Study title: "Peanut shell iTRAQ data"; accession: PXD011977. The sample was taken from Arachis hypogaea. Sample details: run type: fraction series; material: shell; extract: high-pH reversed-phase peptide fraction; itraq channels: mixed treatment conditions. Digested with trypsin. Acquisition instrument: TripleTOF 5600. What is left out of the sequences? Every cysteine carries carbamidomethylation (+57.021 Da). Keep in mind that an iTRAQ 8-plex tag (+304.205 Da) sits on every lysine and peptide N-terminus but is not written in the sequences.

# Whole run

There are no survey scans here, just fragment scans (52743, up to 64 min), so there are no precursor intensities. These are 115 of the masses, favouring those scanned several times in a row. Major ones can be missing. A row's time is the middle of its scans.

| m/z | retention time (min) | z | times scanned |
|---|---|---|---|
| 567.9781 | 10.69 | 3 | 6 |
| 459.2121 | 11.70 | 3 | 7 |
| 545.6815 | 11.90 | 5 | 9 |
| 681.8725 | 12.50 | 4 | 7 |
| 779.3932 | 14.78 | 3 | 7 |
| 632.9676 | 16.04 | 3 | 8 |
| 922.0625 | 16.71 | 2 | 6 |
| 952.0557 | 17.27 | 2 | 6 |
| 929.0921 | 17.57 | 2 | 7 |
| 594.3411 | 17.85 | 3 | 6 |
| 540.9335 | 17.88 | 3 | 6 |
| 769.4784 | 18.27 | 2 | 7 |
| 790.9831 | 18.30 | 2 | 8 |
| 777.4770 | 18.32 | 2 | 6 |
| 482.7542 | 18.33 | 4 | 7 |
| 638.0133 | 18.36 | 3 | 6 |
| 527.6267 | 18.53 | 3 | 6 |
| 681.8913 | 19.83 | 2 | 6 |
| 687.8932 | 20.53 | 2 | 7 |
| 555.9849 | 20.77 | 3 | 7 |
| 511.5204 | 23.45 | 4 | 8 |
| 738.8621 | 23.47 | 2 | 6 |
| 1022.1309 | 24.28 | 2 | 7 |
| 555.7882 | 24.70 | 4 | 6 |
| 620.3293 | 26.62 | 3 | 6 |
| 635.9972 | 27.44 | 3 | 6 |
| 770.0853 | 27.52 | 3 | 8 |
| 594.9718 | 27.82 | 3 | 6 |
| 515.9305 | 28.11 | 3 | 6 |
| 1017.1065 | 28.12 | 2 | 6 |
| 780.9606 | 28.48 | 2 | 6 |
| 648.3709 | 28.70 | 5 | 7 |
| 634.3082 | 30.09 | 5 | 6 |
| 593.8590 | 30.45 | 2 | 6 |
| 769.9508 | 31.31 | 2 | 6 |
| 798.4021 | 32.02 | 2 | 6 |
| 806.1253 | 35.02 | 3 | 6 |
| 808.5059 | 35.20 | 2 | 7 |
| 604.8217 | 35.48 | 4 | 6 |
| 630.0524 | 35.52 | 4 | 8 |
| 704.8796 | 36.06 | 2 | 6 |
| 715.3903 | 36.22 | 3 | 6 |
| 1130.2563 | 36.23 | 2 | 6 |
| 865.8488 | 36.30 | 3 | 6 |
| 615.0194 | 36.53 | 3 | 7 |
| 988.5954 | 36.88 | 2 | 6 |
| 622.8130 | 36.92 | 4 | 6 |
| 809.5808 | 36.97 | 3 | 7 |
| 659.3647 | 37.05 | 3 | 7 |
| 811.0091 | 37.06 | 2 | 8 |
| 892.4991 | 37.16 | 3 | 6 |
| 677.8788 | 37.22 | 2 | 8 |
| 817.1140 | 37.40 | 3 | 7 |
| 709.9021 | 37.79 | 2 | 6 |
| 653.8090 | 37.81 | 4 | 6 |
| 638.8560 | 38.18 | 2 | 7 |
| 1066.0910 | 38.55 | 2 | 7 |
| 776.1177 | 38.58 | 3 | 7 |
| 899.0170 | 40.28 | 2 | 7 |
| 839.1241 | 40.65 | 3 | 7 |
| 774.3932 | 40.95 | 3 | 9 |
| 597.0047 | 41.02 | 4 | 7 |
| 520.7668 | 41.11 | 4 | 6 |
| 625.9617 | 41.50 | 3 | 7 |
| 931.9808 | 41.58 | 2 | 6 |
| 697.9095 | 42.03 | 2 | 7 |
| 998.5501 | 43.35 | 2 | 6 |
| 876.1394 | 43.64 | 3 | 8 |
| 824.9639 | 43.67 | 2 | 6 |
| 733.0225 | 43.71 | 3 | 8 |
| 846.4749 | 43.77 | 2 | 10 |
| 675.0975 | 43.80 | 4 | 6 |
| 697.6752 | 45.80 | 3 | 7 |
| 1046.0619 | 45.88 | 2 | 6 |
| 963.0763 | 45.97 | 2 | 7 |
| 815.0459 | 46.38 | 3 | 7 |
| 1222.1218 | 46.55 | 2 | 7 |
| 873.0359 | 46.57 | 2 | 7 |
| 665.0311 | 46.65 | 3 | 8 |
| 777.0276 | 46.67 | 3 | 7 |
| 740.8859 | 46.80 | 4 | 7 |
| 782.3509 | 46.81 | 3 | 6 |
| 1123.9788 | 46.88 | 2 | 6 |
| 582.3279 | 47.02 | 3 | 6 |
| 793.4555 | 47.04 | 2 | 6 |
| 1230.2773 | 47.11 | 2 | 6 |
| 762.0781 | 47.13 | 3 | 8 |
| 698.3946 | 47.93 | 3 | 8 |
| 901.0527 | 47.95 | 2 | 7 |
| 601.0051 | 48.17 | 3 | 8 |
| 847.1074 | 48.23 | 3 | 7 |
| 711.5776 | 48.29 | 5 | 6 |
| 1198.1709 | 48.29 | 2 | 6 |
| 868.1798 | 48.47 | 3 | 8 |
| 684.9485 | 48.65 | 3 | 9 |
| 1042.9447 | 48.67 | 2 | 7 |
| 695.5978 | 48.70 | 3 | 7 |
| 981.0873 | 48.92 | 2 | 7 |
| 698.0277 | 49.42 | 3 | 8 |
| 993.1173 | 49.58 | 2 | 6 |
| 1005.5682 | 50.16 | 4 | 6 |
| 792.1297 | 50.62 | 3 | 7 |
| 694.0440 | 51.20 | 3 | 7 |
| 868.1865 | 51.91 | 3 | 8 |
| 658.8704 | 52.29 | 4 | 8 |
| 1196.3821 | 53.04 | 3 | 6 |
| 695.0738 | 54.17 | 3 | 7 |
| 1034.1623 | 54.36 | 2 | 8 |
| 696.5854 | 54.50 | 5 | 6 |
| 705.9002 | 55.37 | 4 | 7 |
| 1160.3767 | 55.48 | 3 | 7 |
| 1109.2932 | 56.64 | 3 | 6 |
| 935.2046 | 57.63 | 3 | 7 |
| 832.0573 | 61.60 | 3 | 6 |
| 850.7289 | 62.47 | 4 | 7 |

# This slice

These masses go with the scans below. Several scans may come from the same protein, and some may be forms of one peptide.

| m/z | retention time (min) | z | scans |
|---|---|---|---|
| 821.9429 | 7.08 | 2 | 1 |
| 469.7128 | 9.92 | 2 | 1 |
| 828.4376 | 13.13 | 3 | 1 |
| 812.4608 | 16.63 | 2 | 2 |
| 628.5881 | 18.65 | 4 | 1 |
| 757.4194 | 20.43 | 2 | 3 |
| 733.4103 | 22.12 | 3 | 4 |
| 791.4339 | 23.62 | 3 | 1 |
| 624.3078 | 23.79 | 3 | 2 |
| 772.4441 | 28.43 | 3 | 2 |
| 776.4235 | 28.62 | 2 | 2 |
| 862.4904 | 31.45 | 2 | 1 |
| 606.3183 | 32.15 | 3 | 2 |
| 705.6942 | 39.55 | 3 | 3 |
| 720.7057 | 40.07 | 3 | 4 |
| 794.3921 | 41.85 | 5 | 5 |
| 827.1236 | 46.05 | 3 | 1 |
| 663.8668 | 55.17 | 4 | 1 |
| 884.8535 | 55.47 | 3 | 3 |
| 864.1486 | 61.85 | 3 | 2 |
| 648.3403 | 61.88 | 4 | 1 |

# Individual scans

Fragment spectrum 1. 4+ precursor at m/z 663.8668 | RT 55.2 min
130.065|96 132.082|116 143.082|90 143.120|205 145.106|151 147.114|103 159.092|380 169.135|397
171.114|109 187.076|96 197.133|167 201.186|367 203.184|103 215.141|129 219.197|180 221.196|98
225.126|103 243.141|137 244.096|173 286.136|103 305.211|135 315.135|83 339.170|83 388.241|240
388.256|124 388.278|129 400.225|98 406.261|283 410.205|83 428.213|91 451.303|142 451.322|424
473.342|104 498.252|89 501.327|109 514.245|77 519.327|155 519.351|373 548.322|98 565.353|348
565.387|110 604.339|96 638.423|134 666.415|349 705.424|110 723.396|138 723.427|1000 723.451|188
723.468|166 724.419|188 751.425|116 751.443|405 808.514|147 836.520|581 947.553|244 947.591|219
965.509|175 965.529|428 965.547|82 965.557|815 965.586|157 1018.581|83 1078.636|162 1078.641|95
Identified fragments:
  451.322 y1+ +K
  565.353 y2+ +N
  751.443 y3+ +W
  947.553 y5+ +PV
  1018.581 y6+ +A
  723.396 y11++
  965.529 y15++
  406.261 b1+ +T
  519.351 b2+ +L
  666.415 b3+ +F
  723.427 b4+ +G
  836.520 b5+ +I
  965.557 b6+ +E
  1078.641 b7+ +I
  501.327 b2-H2O+
  705.424 b4-H2O+
  638.423 a3+
  143.082 internal-AA
  171.114 internal-GI
  286.136 internal-DGL
  159.092 immonium W
  305.211 intact tag
Proposed peptides: {"TLFGIEIEAADGLAPVWNK": "99%"}

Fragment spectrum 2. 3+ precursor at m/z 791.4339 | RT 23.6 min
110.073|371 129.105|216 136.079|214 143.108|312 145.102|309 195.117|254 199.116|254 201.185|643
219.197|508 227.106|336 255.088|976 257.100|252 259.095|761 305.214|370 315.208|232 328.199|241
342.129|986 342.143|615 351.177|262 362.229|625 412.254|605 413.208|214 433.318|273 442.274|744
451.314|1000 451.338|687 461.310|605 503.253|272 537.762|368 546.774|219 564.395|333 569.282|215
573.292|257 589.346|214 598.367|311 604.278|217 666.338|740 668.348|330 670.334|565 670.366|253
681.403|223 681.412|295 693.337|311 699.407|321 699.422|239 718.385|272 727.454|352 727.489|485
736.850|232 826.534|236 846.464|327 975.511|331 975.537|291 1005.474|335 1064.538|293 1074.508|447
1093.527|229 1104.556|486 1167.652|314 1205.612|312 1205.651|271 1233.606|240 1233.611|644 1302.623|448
Identified fragments:
  451.314 y1+ +K
  564.395 y2+ +L
  727.454 y3+ +Y
  826.534 y4+ +V
  1167.652 y7+ +PED
  442.274 b1+ +H
  589.346 b2+ +F
  718.385 b3+ +E
  503.253 b6++ +TGE
  546.774 b7++ +S
  1205.612 b8+ +L
  1074.508 b7-H2O+
  537.762 b7-H2O++
  342.129 internal-PED
  110.073 immonium H
  305.214 intact tag
Proposed peptides: {"HFETGESLPEDVYLK": "99%"}

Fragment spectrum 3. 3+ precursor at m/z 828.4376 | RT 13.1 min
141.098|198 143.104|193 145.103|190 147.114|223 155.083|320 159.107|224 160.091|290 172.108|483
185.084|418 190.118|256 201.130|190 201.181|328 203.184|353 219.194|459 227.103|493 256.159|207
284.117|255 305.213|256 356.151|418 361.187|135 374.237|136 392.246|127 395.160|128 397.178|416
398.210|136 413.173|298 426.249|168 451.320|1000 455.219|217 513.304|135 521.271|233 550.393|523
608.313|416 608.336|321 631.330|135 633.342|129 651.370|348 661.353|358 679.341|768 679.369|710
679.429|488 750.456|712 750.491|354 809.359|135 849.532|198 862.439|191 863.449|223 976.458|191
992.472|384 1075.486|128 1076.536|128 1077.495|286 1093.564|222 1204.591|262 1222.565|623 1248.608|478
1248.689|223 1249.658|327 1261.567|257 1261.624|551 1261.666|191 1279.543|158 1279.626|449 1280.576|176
Identified fragments:
  451.320 y1+ +K
  550.393 y2+ +V
  679.429 y3+ +E
  750.456 y4+ +A
  849.532 y5+ +V
  392.246 b1+ +S
  608.313 b3+ +ES
  679.369 b4+ +A
  863.449 b6+ +PS
  992.472 b7+ +E
  1222.565 b9+ +TE
  661.353 b4-H2O+
  1261.567 b10-H2O+
  305.213 intact tag
Proposed peptides: {"SESAPSETEGPEEVAEVK": "99%"}

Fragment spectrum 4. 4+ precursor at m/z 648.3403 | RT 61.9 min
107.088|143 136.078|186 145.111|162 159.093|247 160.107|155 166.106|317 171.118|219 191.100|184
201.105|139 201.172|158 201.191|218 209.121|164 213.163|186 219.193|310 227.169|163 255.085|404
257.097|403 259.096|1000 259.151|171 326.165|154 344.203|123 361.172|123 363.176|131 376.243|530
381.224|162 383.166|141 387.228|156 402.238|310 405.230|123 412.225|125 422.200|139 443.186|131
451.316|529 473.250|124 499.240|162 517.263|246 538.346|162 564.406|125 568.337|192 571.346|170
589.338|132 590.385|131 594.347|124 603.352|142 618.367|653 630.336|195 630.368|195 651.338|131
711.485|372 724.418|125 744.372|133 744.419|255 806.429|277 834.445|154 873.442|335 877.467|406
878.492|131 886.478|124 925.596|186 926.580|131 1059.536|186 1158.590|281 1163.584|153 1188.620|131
Identified fragments:
  402.238 y3+ +INR
  517.263 y4+ +D
  630.368 y5+ +L
  873.442 y7+ +EN
  1059.536 y8+ +W
  1158.590 y9+ +V
  376.243 b1+ +A
  618.367 b3+ +LE
  806.429 b5+ +MG
  877.467 b6+ +A
  1188.620 b9-H2O+
  590.385 a3+
  159.093 immonium W
Proposed peptides: {"ALEMGAVETLIVWENLDINR": "90%"}

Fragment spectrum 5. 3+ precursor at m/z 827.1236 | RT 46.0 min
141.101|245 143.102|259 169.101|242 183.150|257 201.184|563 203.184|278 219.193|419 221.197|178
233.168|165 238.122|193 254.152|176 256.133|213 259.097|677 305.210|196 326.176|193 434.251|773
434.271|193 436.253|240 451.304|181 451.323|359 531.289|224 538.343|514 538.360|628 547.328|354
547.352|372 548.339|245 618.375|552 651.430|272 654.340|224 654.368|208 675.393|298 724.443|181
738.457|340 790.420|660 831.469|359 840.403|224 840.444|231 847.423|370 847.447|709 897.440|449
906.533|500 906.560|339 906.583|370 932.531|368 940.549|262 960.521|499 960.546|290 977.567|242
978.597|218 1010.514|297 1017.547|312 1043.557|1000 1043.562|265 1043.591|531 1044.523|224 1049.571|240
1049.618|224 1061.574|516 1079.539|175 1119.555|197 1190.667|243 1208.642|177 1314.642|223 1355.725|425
Identified fragments:
  451.323 y1+ +K
  538.343 y2+ +S
  724.443 y4+ +SV
  1049.618 y7+ +PID
  436.253 b1+ +M
  654.368 b3+ +FA
  897.440 b6+ +ADG
  1010.514 b7+ +L
  1079.539 b8-H2O+
  305.210 intact tag
Proposed peptides: {"MFAADGLSFSVPIDSVSK": "90%"}

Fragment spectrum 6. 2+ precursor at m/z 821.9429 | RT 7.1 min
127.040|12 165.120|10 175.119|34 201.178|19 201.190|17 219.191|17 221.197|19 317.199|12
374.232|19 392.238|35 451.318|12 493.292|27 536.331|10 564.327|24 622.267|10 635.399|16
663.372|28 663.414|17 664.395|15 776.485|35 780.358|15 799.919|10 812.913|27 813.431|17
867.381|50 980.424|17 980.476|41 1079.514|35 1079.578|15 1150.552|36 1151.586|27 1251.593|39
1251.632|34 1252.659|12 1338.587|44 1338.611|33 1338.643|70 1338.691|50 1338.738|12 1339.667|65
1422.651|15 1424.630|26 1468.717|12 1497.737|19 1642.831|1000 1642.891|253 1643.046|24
Identified fragments:
  175.119 y1+ +R
  622.267 y6+
  780.358 y8+ +AS
  867.381 y9+ +S
  980.476 y10+ +I
  1079.514 y11+ +V
  1150.552 y12+ +A
  1251.632 y13+ +T
  392.238 b1+ +S
  493.292 b2+ +T
  564.327 b3+ +A
  776.485 b5+ +VI
  1252.659 b11+
  1468.717 b13+ +SE
  536.331 a3+
  812.913 p-H2O++
  813.431 p-NH3++
Proposed peptides: {"STAVISASSGSSER": "99%"}

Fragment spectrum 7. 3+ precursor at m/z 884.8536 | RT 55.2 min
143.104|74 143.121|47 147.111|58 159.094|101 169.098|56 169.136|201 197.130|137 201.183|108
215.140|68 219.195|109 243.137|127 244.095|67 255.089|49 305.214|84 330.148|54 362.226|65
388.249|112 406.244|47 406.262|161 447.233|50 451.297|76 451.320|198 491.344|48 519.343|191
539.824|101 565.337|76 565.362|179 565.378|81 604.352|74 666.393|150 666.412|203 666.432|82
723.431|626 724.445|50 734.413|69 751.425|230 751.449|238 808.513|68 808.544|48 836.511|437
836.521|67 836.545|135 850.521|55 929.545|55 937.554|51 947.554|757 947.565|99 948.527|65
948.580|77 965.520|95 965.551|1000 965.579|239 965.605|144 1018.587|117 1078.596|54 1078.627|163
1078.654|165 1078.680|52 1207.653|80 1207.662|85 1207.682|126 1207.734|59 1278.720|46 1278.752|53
Same neutral mass as scan 1, in a different charge state and at about the same time. The peaks in common include that scan's b6+, b7+, y1+, y2+, y3+, y5+, y6+ and y15++.
Identified fragments:
  451.320 y1+ +K
  565.362 y2+ +N
  751.449 y3+ +W
  850.521 y4+ +V
  947.565 y5+ +P
  1018.587 y6+ +A
  965.520 y15++
  406.262 b1+ +T
  519.343 b2+ +L
  666.412 b3+ +F
  723.431 b4+ +G
  836.521 b5+ +I
  965.551 b6+ +E
  1078.654 b7+ +I
  1207.682 b8+ +E
  1278.720 b9+ +A
  734.413 y3-NH3+
  947.554 b6-H2O+
  491.344 a2+
  169.098 internal-AP
  197.130 internal-PV
  244.095 internal-ADG
  159.094 immonium W
  305.214 intact tag
Proposed peptides: {"TLFGIEIEAADGLAPVWNK": "99%"}

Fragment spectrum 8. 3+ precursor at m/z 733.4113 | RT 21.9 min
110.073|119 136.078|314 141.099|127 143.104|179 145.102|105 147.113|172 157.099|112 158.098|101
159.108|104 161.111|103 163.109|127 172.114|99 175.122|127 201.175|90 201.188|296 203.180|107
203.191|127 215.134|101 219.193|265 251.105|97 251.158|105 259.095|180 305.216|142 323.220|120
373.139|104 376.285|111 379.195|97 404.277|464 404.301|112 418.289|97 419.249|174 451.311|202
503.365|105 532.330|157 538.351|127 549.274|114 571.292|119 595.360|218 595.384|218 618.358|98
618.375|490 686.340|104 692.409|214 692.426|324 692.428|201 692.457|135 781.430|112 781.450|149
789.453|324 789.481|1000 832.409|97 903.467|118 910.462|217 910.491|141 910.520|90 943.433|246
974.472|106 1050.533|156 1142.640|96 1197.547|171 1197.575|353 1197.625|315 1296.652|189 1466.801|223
Identified fragments:
  451.311 y1+ +K
  538.351 y2+ +S
  595.360 y3+ +G
  692.426 y4+ +P
  789.481 y5+ +P
  404.277 b1+ +V
  618.375 b3+ +VD
  781.430 b4+ +Y
  910.491 b5+ +E
  1197.575 b8+ +TGE
  1296.652 b9+ +V
  1050.533 b7-H2O+
  376.285 a1+
  136.078 immonium Y
Proposed peptides: {"VVDYETGEVLPPGSK": "99%"}

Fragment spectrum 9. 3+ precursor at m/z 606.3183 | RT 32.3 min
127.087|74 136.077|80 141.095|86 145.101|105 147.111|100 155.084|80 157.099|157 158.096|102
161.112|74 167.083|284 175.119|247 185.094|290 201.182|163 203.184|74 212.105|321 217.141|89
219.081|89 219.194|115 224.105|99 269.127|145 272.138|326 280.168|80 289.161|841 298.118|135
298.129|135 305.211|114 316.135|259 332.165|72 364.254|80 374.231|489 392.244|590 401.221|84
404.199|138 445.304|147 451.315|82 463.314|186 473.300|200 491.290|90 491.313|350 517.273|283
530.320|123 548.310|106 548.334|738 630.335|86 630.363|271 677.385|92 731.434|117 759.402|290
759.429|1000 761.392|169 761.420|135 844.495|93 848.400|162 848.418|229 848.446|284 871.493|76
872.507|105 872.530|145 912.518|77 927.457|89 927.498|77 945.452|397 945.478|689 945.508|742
Identified fragments:
  175.119 y1+ +R
  289.161 y2+ +N
  517.273 y4+ +LD
  630.363 y5+ +I
  761.392 y6+ +M
  945.478 y8+ +PS
  392.244 b1+ +S
  491.313 b2+ +V
  548.334 b3+ +G
  759.429 b5+ +PN
  872.507 b6+ +I
  272.138 y2-NH3+
  473.300 b2-H2O+
  530.320 b3-H2O+
  463.314 a2+
  731.434 a5+
  157.099 internal-VG
  167.083 internal-PS-H2O
  185.094 internal-PS
  212.105 internal-PN
  219.081 internal-SM
  332.165 internal-SMI
  305.211 intact tag
Proposed peptides: {"SVGPNIPSMILDNR": "99%"}

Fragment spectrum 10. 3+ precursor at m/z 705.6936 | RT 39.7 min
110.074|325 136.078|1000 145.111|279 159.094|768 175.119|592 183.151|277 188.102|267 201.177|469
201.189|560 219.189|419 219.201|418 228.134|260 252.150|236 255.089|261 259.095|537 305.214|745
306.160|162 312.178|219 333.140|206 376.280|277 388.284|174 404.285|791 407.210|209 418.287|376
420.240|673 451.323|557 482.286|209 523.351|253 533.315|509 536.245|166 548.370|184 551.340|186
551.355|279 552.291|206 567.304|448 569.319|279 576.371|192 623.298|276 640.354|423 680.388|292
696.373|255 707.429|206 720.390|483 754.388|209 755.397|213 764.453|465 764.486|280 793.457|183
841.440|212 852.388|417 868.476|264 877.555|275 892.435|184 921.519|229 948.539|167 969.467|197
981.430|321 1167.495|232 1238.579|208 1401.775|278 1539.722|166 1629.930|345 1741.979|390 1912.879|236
Identified fragments:
  175.119 y1+ +R
  306.160 y2+ +M
  407.210 y3+ +T
  536.245 y4+ +E
  852.388 y7+ +TQS
  981.430 y8+ +E
  1167.495 y9+ +W
  404.285 b1+ +V
  551.355 b2+ +F
  707.429 b4+ +VG
  764.453 b5+ +G
  877.555 b6+ +L
  376.280 a1+
  523.351 a2+
  228.134 internal-GGL
  159.094 immonium W
  305.214 intact tag
Proposed peptides: {"VFVGGLAWETQSETMR": "99%"}

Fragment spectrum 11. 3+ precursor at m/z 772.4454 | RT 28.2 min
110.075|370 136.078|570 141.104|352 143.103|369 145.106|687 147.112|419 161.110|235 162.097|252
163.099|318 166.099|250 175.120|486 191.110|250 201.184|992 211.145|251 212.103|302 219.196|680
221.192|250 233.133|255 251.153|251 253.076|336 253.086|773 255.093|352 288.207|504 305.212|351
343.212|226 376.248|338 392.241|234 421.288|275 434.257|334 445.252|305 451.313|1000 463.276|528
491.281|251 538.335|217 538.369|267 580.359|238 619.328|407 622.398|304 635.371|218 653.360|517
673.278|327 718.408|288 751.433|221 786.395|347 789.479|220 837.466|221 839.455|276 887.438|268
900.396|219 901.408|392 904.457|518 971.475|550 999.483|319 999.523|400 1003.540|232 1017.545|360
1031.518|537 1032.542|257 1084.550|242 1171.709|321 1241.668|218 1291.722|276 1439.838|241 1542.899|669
Identified fragments:
  451.313 y1+ +K
  1171.709 y9+
  392.241 b1+ +S
  463.276 b2+ +A
  1031.518 b7+
  1241.668 b9+ +IP
  305.212 intact tag
Proposed peptides: {"SAPVNEEIPPLLEGGGK": "90%"}

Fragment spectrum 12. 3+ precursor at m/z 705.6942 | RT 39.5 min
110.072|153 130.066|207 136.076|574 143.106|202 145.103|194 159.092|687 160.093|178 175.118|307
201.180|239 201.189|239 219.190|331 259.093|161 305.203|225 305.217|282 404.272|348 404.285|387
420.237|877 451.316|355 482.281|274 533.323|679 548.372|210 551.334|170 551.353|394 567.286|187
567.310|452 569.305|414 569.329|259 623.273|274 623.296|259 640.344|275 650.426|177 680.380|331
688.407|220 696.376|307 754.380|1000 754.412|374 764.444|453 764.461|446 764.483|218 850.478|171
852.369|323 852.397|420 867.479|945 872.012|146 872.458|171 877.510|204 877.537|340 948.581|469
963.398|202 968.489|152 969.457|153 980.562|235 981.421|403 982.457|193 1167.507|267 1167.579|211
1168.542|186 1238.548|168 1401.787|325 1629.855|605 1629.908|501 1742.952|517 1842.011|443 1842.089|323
The same precursor as scan 10 and at about the same time. Shared peaks include scan 10's b1+, b2+, b5+, b6+, y1+, y7+, y8+ and y9+.
Identified fragments:
  175.118 y1+ +R
  623.273 y5+
  852.397 y7+ +TQ
  981.421 y8+ +E
  1167.507 y9+ +W
  1238.548 y10+ +A
  404.285 b1+ +V
  551.353 b2+ +F
  650.426 b3+ +V
  764.461 b5+ +GG
  877.537 b6+ +L
  948.581 b7+ +A
  159.092 immonium W
  160.093 immonium W 13C
Proposed peptides: {"VFVGGLAWETQSETMR": "99%"}

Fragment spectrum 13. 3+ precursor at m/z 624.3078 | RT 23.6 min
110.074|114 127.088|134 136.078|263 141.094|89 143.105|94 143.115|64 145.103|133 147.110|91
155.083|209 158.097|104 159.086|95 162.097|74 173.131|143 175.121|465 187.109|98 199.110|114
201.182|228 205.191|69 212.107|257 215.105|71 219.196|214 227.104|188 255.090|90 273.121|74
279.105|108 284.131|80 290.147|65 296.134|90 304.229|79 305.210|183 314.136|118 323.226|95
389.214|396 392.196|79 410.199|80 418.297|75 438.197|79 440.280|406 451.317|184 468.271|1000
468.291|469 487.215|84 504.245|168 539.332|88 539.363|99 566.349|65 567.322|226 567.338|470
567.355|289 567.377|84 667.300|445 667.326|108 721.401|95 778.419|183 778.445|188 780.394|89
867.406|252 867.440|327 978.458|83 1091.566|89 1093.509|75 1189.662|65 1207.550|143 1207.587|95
Identified fragments:
  175.121 y1+ +R
  290.147 y2+ +D
  389.214 y3+ +V
  504.245 y4+ +D
  667.300 y5+ +Y
  780.394 y6+ +I
  867.406 y7+ +S
  1093.509 y9+ +PE
  1207.550 y11+ +GG
  468.271 b1+ +Y
  567.338 b2+ +V
  778.445 b5+ +PGG
  1091.566 b8+ +PES
  273.121 y2-NH3+
  487.215 y4-NH3+
  978.458 y8-H2O+
  440.280 a1+
  127.088 internal-PG-CO
  155.083 internal-PG
  227.104 internal-PE
  314.136 internal-PES
  438.197 internal-PGGPE
  136.078 immonium Y
  305.210 intact tag
Proposed peptides: {"YVPGGPESIYDVDR": "99%"}

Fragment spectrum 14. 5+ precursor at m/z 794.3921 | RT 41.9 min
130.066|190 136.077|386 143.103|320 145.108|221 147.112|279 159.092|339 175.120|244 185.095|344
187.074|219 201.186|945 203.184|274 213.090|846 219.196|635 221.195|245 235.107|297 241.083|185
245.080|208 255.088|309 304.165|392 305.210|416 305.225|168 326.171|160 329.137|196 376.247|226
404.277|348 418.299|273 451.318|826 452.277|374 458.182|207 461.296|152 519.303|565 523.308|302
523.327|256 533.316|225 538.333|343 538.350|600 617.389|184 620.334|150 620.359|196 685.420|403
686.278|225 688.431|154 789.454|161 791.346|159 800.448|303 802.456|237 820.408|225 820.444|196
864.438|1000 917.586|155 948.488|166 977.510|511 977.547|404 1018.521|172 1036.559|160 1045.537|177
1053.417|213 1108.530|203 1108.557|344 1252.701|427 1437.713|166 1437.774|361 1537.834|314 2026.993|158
Identified fragments:
  451.318 y1+ +K
  538.350 y2+ +S
  685.420 y3+ +F
  800.448 y4+ +D
  1045.537 y7+ +GGM
  404.277 b1+ +V
  519.303 b2+ +D
  820.408 b4+ +WD
  1252.701 b5+ +K
  1537.834 b7+ +WV
  326.171 internal-PDL
  159.092 immonium W
  305.210 intact tag
Proposed peptides: {"VDWDKWVDEDEEEGAGEPDLGGMDFSK": "90%"}

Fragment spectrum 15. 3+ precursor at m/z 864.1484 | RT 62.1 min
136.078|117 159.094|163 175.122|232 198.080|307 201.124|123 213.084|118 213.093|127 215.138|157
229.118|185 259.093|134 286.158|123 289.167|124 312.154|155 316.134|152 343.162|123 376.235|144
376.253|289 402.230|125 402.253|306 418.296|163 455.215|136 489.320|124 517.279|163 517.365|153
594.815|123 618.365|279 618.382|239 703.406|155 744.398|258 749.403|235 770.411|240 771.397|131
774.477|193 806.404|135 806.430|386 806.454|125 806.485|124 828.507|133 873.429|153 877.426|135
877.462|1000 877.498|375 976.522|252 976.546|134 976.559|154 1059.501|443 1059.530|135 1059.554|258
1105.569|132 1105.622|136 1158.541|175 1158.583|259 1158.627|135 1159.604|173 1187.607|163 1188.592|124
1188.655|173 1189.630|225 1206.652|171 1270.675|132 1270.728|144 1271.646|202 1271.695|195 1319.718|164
The same neutral mass as scan 4, at another charge and at about the same time. Recurring here: scan 4's b1+, b3+, b5+, b6+, y7+, y8+ and y9+.
Identified fragments:
  175.122 y1+ +R
  289.167 y2+ +N
  402.253 y3+ +I
  517.279 y4+ +D
  744.398 y6+ +NL
  873.429 y7+ +E
  1059.530 y8+ +W
  1158.583 y9+ +V
  1271.695 y10+ +I
  376.253 b1+ +A
  618.382 b3+ +LE
  749.403 b4+ +M
  806.430 b5+ +G
  877.462 b6+ +A
  976.546 b7+ +V
  1105.569 b8+ +E
  1206.652 b9+ +T
  1319.718 b10+ +L
  343.162 internal-NLD
  159.094 immonium W
Proposed peptides: {"ALEMGAVETLIVWENLDINR": "99%"}

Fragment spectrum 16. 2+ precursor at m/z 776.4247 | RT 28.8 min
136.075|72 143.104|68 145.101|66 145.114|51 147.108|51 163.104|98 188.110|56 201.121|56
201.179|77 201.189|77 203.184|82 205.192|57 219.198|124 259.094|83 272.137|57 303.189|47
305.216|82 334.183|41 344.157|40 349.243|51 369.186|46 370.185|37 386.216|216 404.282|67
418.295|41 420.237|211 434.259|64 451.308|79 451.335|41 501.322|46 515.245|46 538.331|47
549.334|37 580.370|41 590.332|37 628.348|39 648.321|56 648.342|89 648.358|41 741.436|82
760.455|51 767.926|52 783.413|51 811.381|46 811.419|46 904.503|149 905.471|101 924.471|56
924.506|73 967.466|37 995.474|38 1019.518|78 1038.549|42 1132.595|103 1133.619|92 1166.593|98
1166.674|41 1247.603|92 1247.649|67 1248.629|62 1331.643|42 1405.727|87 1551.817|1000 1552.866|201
Identified fragments:
  386.216 y3+ +PNR
  628.348 y5+ +IE
  741.436 y6+ +L
  904.503 y7+ +Y
  1019.518 y8+ +D
  1132.595 y9+ +L
  420.237 b1+ +D
  648.358 b3+ +LD
  811.419 b4+ +Y
  924.506 b5+ +L
  272.137 y2-NH3+
  369.186 y3-NH3+
  767.926 p-NH3++
  136.075 immonium Y
  305.216 intact tag
Proposed peptides: {"DLDYLIEPNR": "99%"}

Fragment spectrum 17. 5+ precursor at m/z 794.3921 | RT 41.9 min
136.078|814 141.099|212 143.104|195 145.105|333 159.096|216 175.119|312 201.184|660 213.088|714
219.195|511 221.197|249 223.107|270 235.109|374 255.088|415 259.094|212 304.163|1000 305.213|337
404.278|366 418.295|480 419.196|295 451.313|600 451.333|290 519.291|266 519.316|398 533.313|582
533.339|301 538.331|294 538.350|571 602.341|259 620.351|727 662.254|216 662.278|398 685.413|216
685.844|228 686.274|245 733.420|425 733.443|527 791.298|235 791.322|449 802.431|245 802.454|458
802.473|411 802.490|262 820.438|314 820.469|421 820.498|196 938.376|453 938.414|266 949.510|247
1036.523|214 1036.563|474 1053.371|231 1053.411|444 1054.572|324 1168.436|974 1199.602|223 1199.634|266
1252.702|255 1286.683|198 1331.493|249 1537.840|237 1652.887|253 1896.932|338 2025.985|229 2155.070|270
Same precursor as scan 14 and at about the same time. Shared peaks include scan 14's b1+, b2+, b5+, b7+, y1+, y2+ and y3+.
Identified fragments:
  451.313 y1+ +K
  538.350 y2+ +S
  685.413 y3+ +F
  685.844 y10++
  404.278 b1+ +V
  519.316 b2+ +D
  1252.702 b5+ +WDK
  1537.840 b7+ +WV
  1652.887 b8+ +D
  1896.932 b10+ +ED
  2025.985 b11+ +E
  2155.070 b12+ +E
Proposed peptides: {"VDWDKWVDEDEEEGAGEPDLGGMDFSK": "90%"}

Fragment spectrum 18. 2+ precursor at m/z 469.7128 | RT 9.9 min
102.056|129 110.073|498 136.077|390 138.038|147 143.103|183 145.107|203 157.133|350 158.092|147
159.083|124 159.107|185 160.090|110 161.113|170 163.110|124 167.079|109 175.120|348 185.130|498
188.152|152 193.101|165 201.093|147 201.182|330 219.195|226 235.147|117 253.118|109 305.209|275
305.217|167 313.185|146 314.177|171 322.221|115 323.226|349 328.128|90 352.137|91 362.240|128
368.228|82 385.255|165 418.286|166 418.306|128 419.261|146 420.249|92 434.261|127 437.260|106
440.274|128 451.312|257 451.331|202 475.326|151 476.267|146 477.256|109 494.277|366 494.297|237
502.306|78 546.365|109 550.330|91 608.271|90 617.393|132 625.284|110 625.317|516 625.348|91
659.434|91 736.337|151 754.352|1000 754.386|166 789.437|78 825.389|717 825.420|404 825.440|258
Identified fragments: -
Proposed peptides: no confident match

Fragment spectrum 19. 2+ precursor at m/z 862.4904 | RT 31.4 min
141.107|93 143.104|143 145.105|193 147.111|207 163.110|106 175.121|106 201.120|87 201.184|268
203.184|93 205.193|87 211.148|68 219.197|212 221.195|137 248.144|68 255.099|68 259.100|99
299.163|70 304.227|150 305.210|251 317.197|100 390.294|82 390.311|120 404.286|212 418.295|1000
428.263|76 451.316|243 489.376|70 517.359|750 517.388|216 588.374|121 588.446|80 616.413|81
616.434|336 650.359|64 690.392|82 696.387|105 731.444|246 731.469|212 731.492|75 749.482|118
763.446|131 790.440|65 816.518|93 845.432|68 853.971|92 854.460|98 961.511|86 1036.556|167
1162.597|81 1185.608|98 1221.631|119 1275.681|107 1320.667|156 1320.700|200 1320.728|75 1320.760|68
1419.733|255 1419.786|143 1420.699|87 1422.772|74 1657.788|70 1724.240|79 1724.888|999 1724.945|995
Identified fragments:
  175.121 y1+ +R
  650.359 y5+
  763.446 y6+ +L
  1036.556 y9+ +SAD
  1221.631 y11+ +GQ
  1320.700 y12+ +V
  404.286 b1+ +V
  961.511 b7+
  853.971 p-NH3++
Proposed peptides: {"VVGQSADLFSLQR": "90%"}

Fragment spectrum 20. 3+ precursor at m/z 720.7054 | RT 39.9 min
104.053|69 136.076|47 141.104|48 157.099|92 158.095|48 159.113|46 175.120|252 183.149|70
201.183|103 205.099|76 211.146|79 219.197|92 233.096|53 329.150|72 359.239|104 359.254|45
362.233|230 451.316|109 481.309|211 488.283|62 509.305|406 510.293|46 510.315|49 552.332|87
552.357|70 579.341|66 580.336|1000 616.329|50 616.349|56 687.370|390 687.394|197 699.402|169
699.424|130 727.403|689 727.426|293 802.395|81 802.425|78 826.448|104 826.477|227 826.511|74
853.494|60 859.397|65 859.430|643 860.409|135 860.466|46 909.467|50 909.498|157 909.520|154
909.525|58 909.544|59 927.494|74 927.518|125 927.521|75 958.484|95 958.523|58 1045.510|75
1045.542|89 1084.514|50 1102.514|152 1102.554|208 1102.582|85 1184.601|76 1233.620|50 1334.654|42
Identified fragments:
  175.120 y1+ +R
  359.239 y3+ +AI
  488.283 y4+ +E
  616.349 y5+ +Q
  687.370 y6+ +A
  802.395 y7+ +D
  859.430 y8+ +G
  958.484 y9+ +V
  1045.542 y10+ +S
  1102.554 y11+ +G
  1334.654 y13+ +TM
  362.233 b1+ +G
  509.305 b2+ +F
  580.336 b3+ +A
  727.403 b4+ +F
  826.477 b5+ +V
  927.521 b6+ +T
  158.095 y1-NH3+
  909.520 b6-H2O+
  1184.601 b9-H2O+
  481.309 a2+
  205.099 internal-TM-CO
  233.096 internal-TM
  104.053 immonium M
Proposed peptides: {"GFAFVTMGSVGDAQEAIR": "99%"}

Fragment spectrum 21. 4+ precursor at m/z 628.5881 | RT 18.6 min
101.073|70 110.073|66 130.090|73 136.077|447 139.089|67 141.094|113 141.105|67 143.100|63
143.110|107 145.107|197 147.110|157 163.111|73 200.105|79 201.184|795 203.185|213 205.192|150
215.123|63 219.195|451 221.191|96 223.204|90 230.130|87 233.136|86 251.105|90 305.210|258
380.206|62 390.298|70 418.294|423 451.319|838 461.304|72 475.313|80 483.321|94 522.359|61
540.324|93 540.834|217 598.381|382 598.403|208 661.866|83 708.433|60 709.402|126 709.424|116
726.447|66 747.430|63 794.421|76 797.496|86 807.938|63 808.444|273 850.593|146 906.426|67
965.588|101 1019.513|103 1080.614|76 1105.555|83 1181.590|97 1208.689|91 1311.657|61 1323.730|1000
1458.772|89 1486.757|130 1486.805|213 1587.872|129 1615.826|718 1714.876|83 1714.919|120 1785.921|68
Identified fragments:
  451.319 y1+ +K
  598.381 y2+ +F
  726.447 y3+ +Q
  797.496 y4+ +A
  418.294 b1+ +I
  850.593 b2+ +K
  483.321 b3++ +D
  540.834 b4++ +D
  1208.689 b5+ +Q
  1323.730 b6+ +D
  1486.805 b7+ +Y
  1615.826 b8+ +E
  1714.919 b9+ +V
  1785.921 b10+ +A
  708.433 y3-H2O+
  709.424 y3-NH3+
  390.298 a1+
  136.077 immonium Y
  305.210 intact tag
Proposed peptides: {"IKDDQDYEVAQFK": "99%"}

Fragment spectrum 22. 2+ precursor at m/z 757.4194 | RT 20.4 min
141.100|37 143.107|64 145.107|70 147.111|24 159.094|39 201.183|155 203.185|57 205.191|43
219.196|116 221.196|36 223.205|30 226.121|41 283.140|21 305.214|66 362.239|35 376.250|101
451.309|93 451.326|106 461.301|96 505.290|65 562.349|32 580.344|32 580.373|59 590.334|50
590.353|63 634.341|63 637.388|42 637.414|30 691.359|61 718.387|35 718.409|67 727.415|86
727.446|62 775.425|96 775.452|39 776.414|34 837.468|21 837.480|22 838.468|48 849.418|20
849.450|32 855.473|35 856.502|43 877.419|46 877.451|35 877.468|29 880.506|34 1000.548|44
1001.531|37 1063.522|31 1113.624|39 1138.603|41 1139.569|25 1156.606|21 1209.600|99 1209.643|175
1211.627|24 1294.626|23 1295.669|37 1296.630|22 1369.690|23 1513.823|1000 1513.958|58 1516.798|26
Identified fragments:
  451.326 y1+ +K
  637.388 y2+ +W
  880.506 y4+ +GW
  1138.603 y6+ +EE
  376.250 b1+ +A
  505.290 b2+ +E
  634.341 b3+ +E
  691.359 b4+ +G
  877.451 b5+ +W
  1063.522 b6+ +W
  849.450 a5+
  159.094 immonium W
  305.214 intact tag
Proposed peptides: {"AEEGWWK": "65%"}

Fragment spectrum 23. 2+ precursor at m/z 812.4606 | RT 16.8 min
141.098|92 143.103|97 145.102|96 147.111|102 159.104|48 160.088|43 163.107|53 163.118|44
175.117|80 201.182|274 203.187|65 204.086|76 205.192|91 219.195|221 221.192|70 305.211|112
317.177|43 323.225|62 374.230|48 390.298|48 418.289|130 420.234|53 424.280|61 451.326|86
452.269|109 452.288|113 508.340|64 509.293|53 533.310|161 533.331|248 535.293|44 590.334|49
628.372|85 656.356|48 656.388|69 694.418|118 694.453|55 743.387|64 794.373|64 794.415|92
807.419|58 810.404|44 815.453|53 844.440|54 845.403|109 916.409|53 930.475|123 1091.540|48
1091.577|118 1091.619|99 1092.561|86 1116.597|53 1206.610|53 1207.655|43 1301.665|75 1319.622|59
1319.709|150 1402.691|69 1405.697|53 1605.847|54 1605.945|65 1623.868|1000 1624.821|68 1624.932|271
Identified fragments:
  451.326 y1+ +K
  508.340 y2+ +G
  694.418 y3+ +W
  1091.577 y7+
  1206.610 y8+ +D
  418.289 b1+ +I
  533.331 b2+ +D
  590.334 b3+ +G
  815.453 b5+ +PQ
  930.475 b6+ +D
  390.298 a1+
  305.211 intact tag
Proposed peptides: {"IDGPQDWGK": "99%"}

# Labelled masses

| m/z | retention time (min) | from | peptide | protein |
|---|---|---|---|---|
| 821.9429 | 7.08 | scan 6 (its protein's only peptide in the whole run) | STAVISASSGSSER | Uncharacterized protein (A0A444ZG16) (rests on one peptide) |
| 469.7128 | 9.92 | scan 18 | not assigned | - |
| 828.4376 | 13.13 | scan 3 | SESAPSETEGPEEVAEVK | HP domain-containing protein (A0A444YHP5) |
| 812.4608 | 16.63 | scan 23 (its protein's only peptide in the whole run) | IDGPQDWGK | isoamylase (A0A445C9C7) (rests on one peptide) |
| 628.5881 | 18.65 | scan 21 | IKDDQDYEVAQFK | Glycosyltransferase (A0A444ZQR5) |
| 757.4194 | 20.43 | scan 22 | AEEGWWK (uncertain) | Co-chaperone protein p23 (A0A445CMF2), if the peptide is right |
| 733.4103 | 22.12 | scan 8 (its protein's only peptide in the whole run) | VVDYETGEVLPPGSK | AMP-dependent synthetase/ligase domain-containing protein (A0A445DKH9) (rests on one peptide) |
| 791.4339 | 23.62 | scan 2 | HFETGESLPEDVYLK | oligopeptidase A (A0A444ZVN8) |
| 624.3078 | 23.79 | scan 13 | YVPGGPESIYDVDR | oligopeptidase A (A0A444ZVN8) |
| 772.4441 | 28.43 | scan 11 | SAPVNEEIPPLLEGGGK | HP domain-containing protein (A0A444YHP5) |
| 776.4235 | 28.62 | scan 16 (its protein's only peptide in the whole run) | DLDYLIEPNR | Cytosine-specific methyltransferase (A0A445D362) (rests on one peptide) |
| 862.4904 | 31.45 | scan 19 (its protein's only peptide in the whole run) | VVGQSADLFSLQR | Uncharacterized protein (A0A444ZXB3) (rests on one peptide) |
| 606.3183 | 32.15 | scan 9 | SVGPNIPSMILDNR | Glycosyltransferase (A0A444ZQR5) |
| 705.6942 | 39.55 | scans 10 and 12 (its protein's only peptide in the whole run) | VFVGGLAWETQSETMR | RRM domain-containing protein (A0A444YVW2) (rests on one peptide) |
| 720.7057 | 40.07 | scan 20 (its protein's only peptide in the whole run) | GFAFVTMGSVGDAQEAIR | RRM domain-containing protein (A0A444X8Y8) (rests on one peptide) |
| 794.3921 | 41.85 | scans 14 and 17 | VDWDKWVDEDEEEGAGEPDLGGMDFSK | Co-chaperone protein p23 (A0A445CMF2) |
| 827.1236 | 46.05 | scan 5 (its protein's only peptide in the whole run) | MFAADGLSFSVPIDSVSK | PDZ domain-containing protein (A0A445CNG7) (rests on one peptide) |
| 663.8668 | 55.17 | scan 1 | TLFGIEIEAADGLAPVWNK | oligopeptidase A (A0A444ZVN8) |
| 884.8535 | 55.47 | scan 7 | TLFGIEIEAADGLAPVWNK | oligopeptidase A (A0A444ZVN8) |
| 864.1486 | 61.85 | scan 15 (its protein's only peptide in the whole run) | ALEMGAVETLIVWENLDINR | eRF1/Pelota-like N-terminal domain-containing protein (A0A445CT80) (rests on one peptide) |
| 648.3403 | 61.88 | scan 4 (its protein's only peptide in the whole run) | ALEMGAVETLIVWENLDINR | eRF1/Pelota-like N-terminal domain-containing protein (A0A445CT80) (rests on one peptide) |

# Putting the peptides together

- Scans 1, 2, 7 and 13: 3 peptides of oligopeptidase A (Ahy_B03g062882, A0A444ZVN8). These scans cover residues 419-437, 573-587 and 617-630 of its 739 residues.
- Scans 3 and 11: 2 peptides of HP domain-containing protein (Ahy_B06g080266, A0A444YHP5). These scans cover residues 362-378 and 856-873 of its 967 residues.
- Scans 9 and 21: 2 peptides of Glycosyltransferase (Ahy_B04g073560, A0A444ZQR5). These scans cover residues 264-290 of its 493 residues.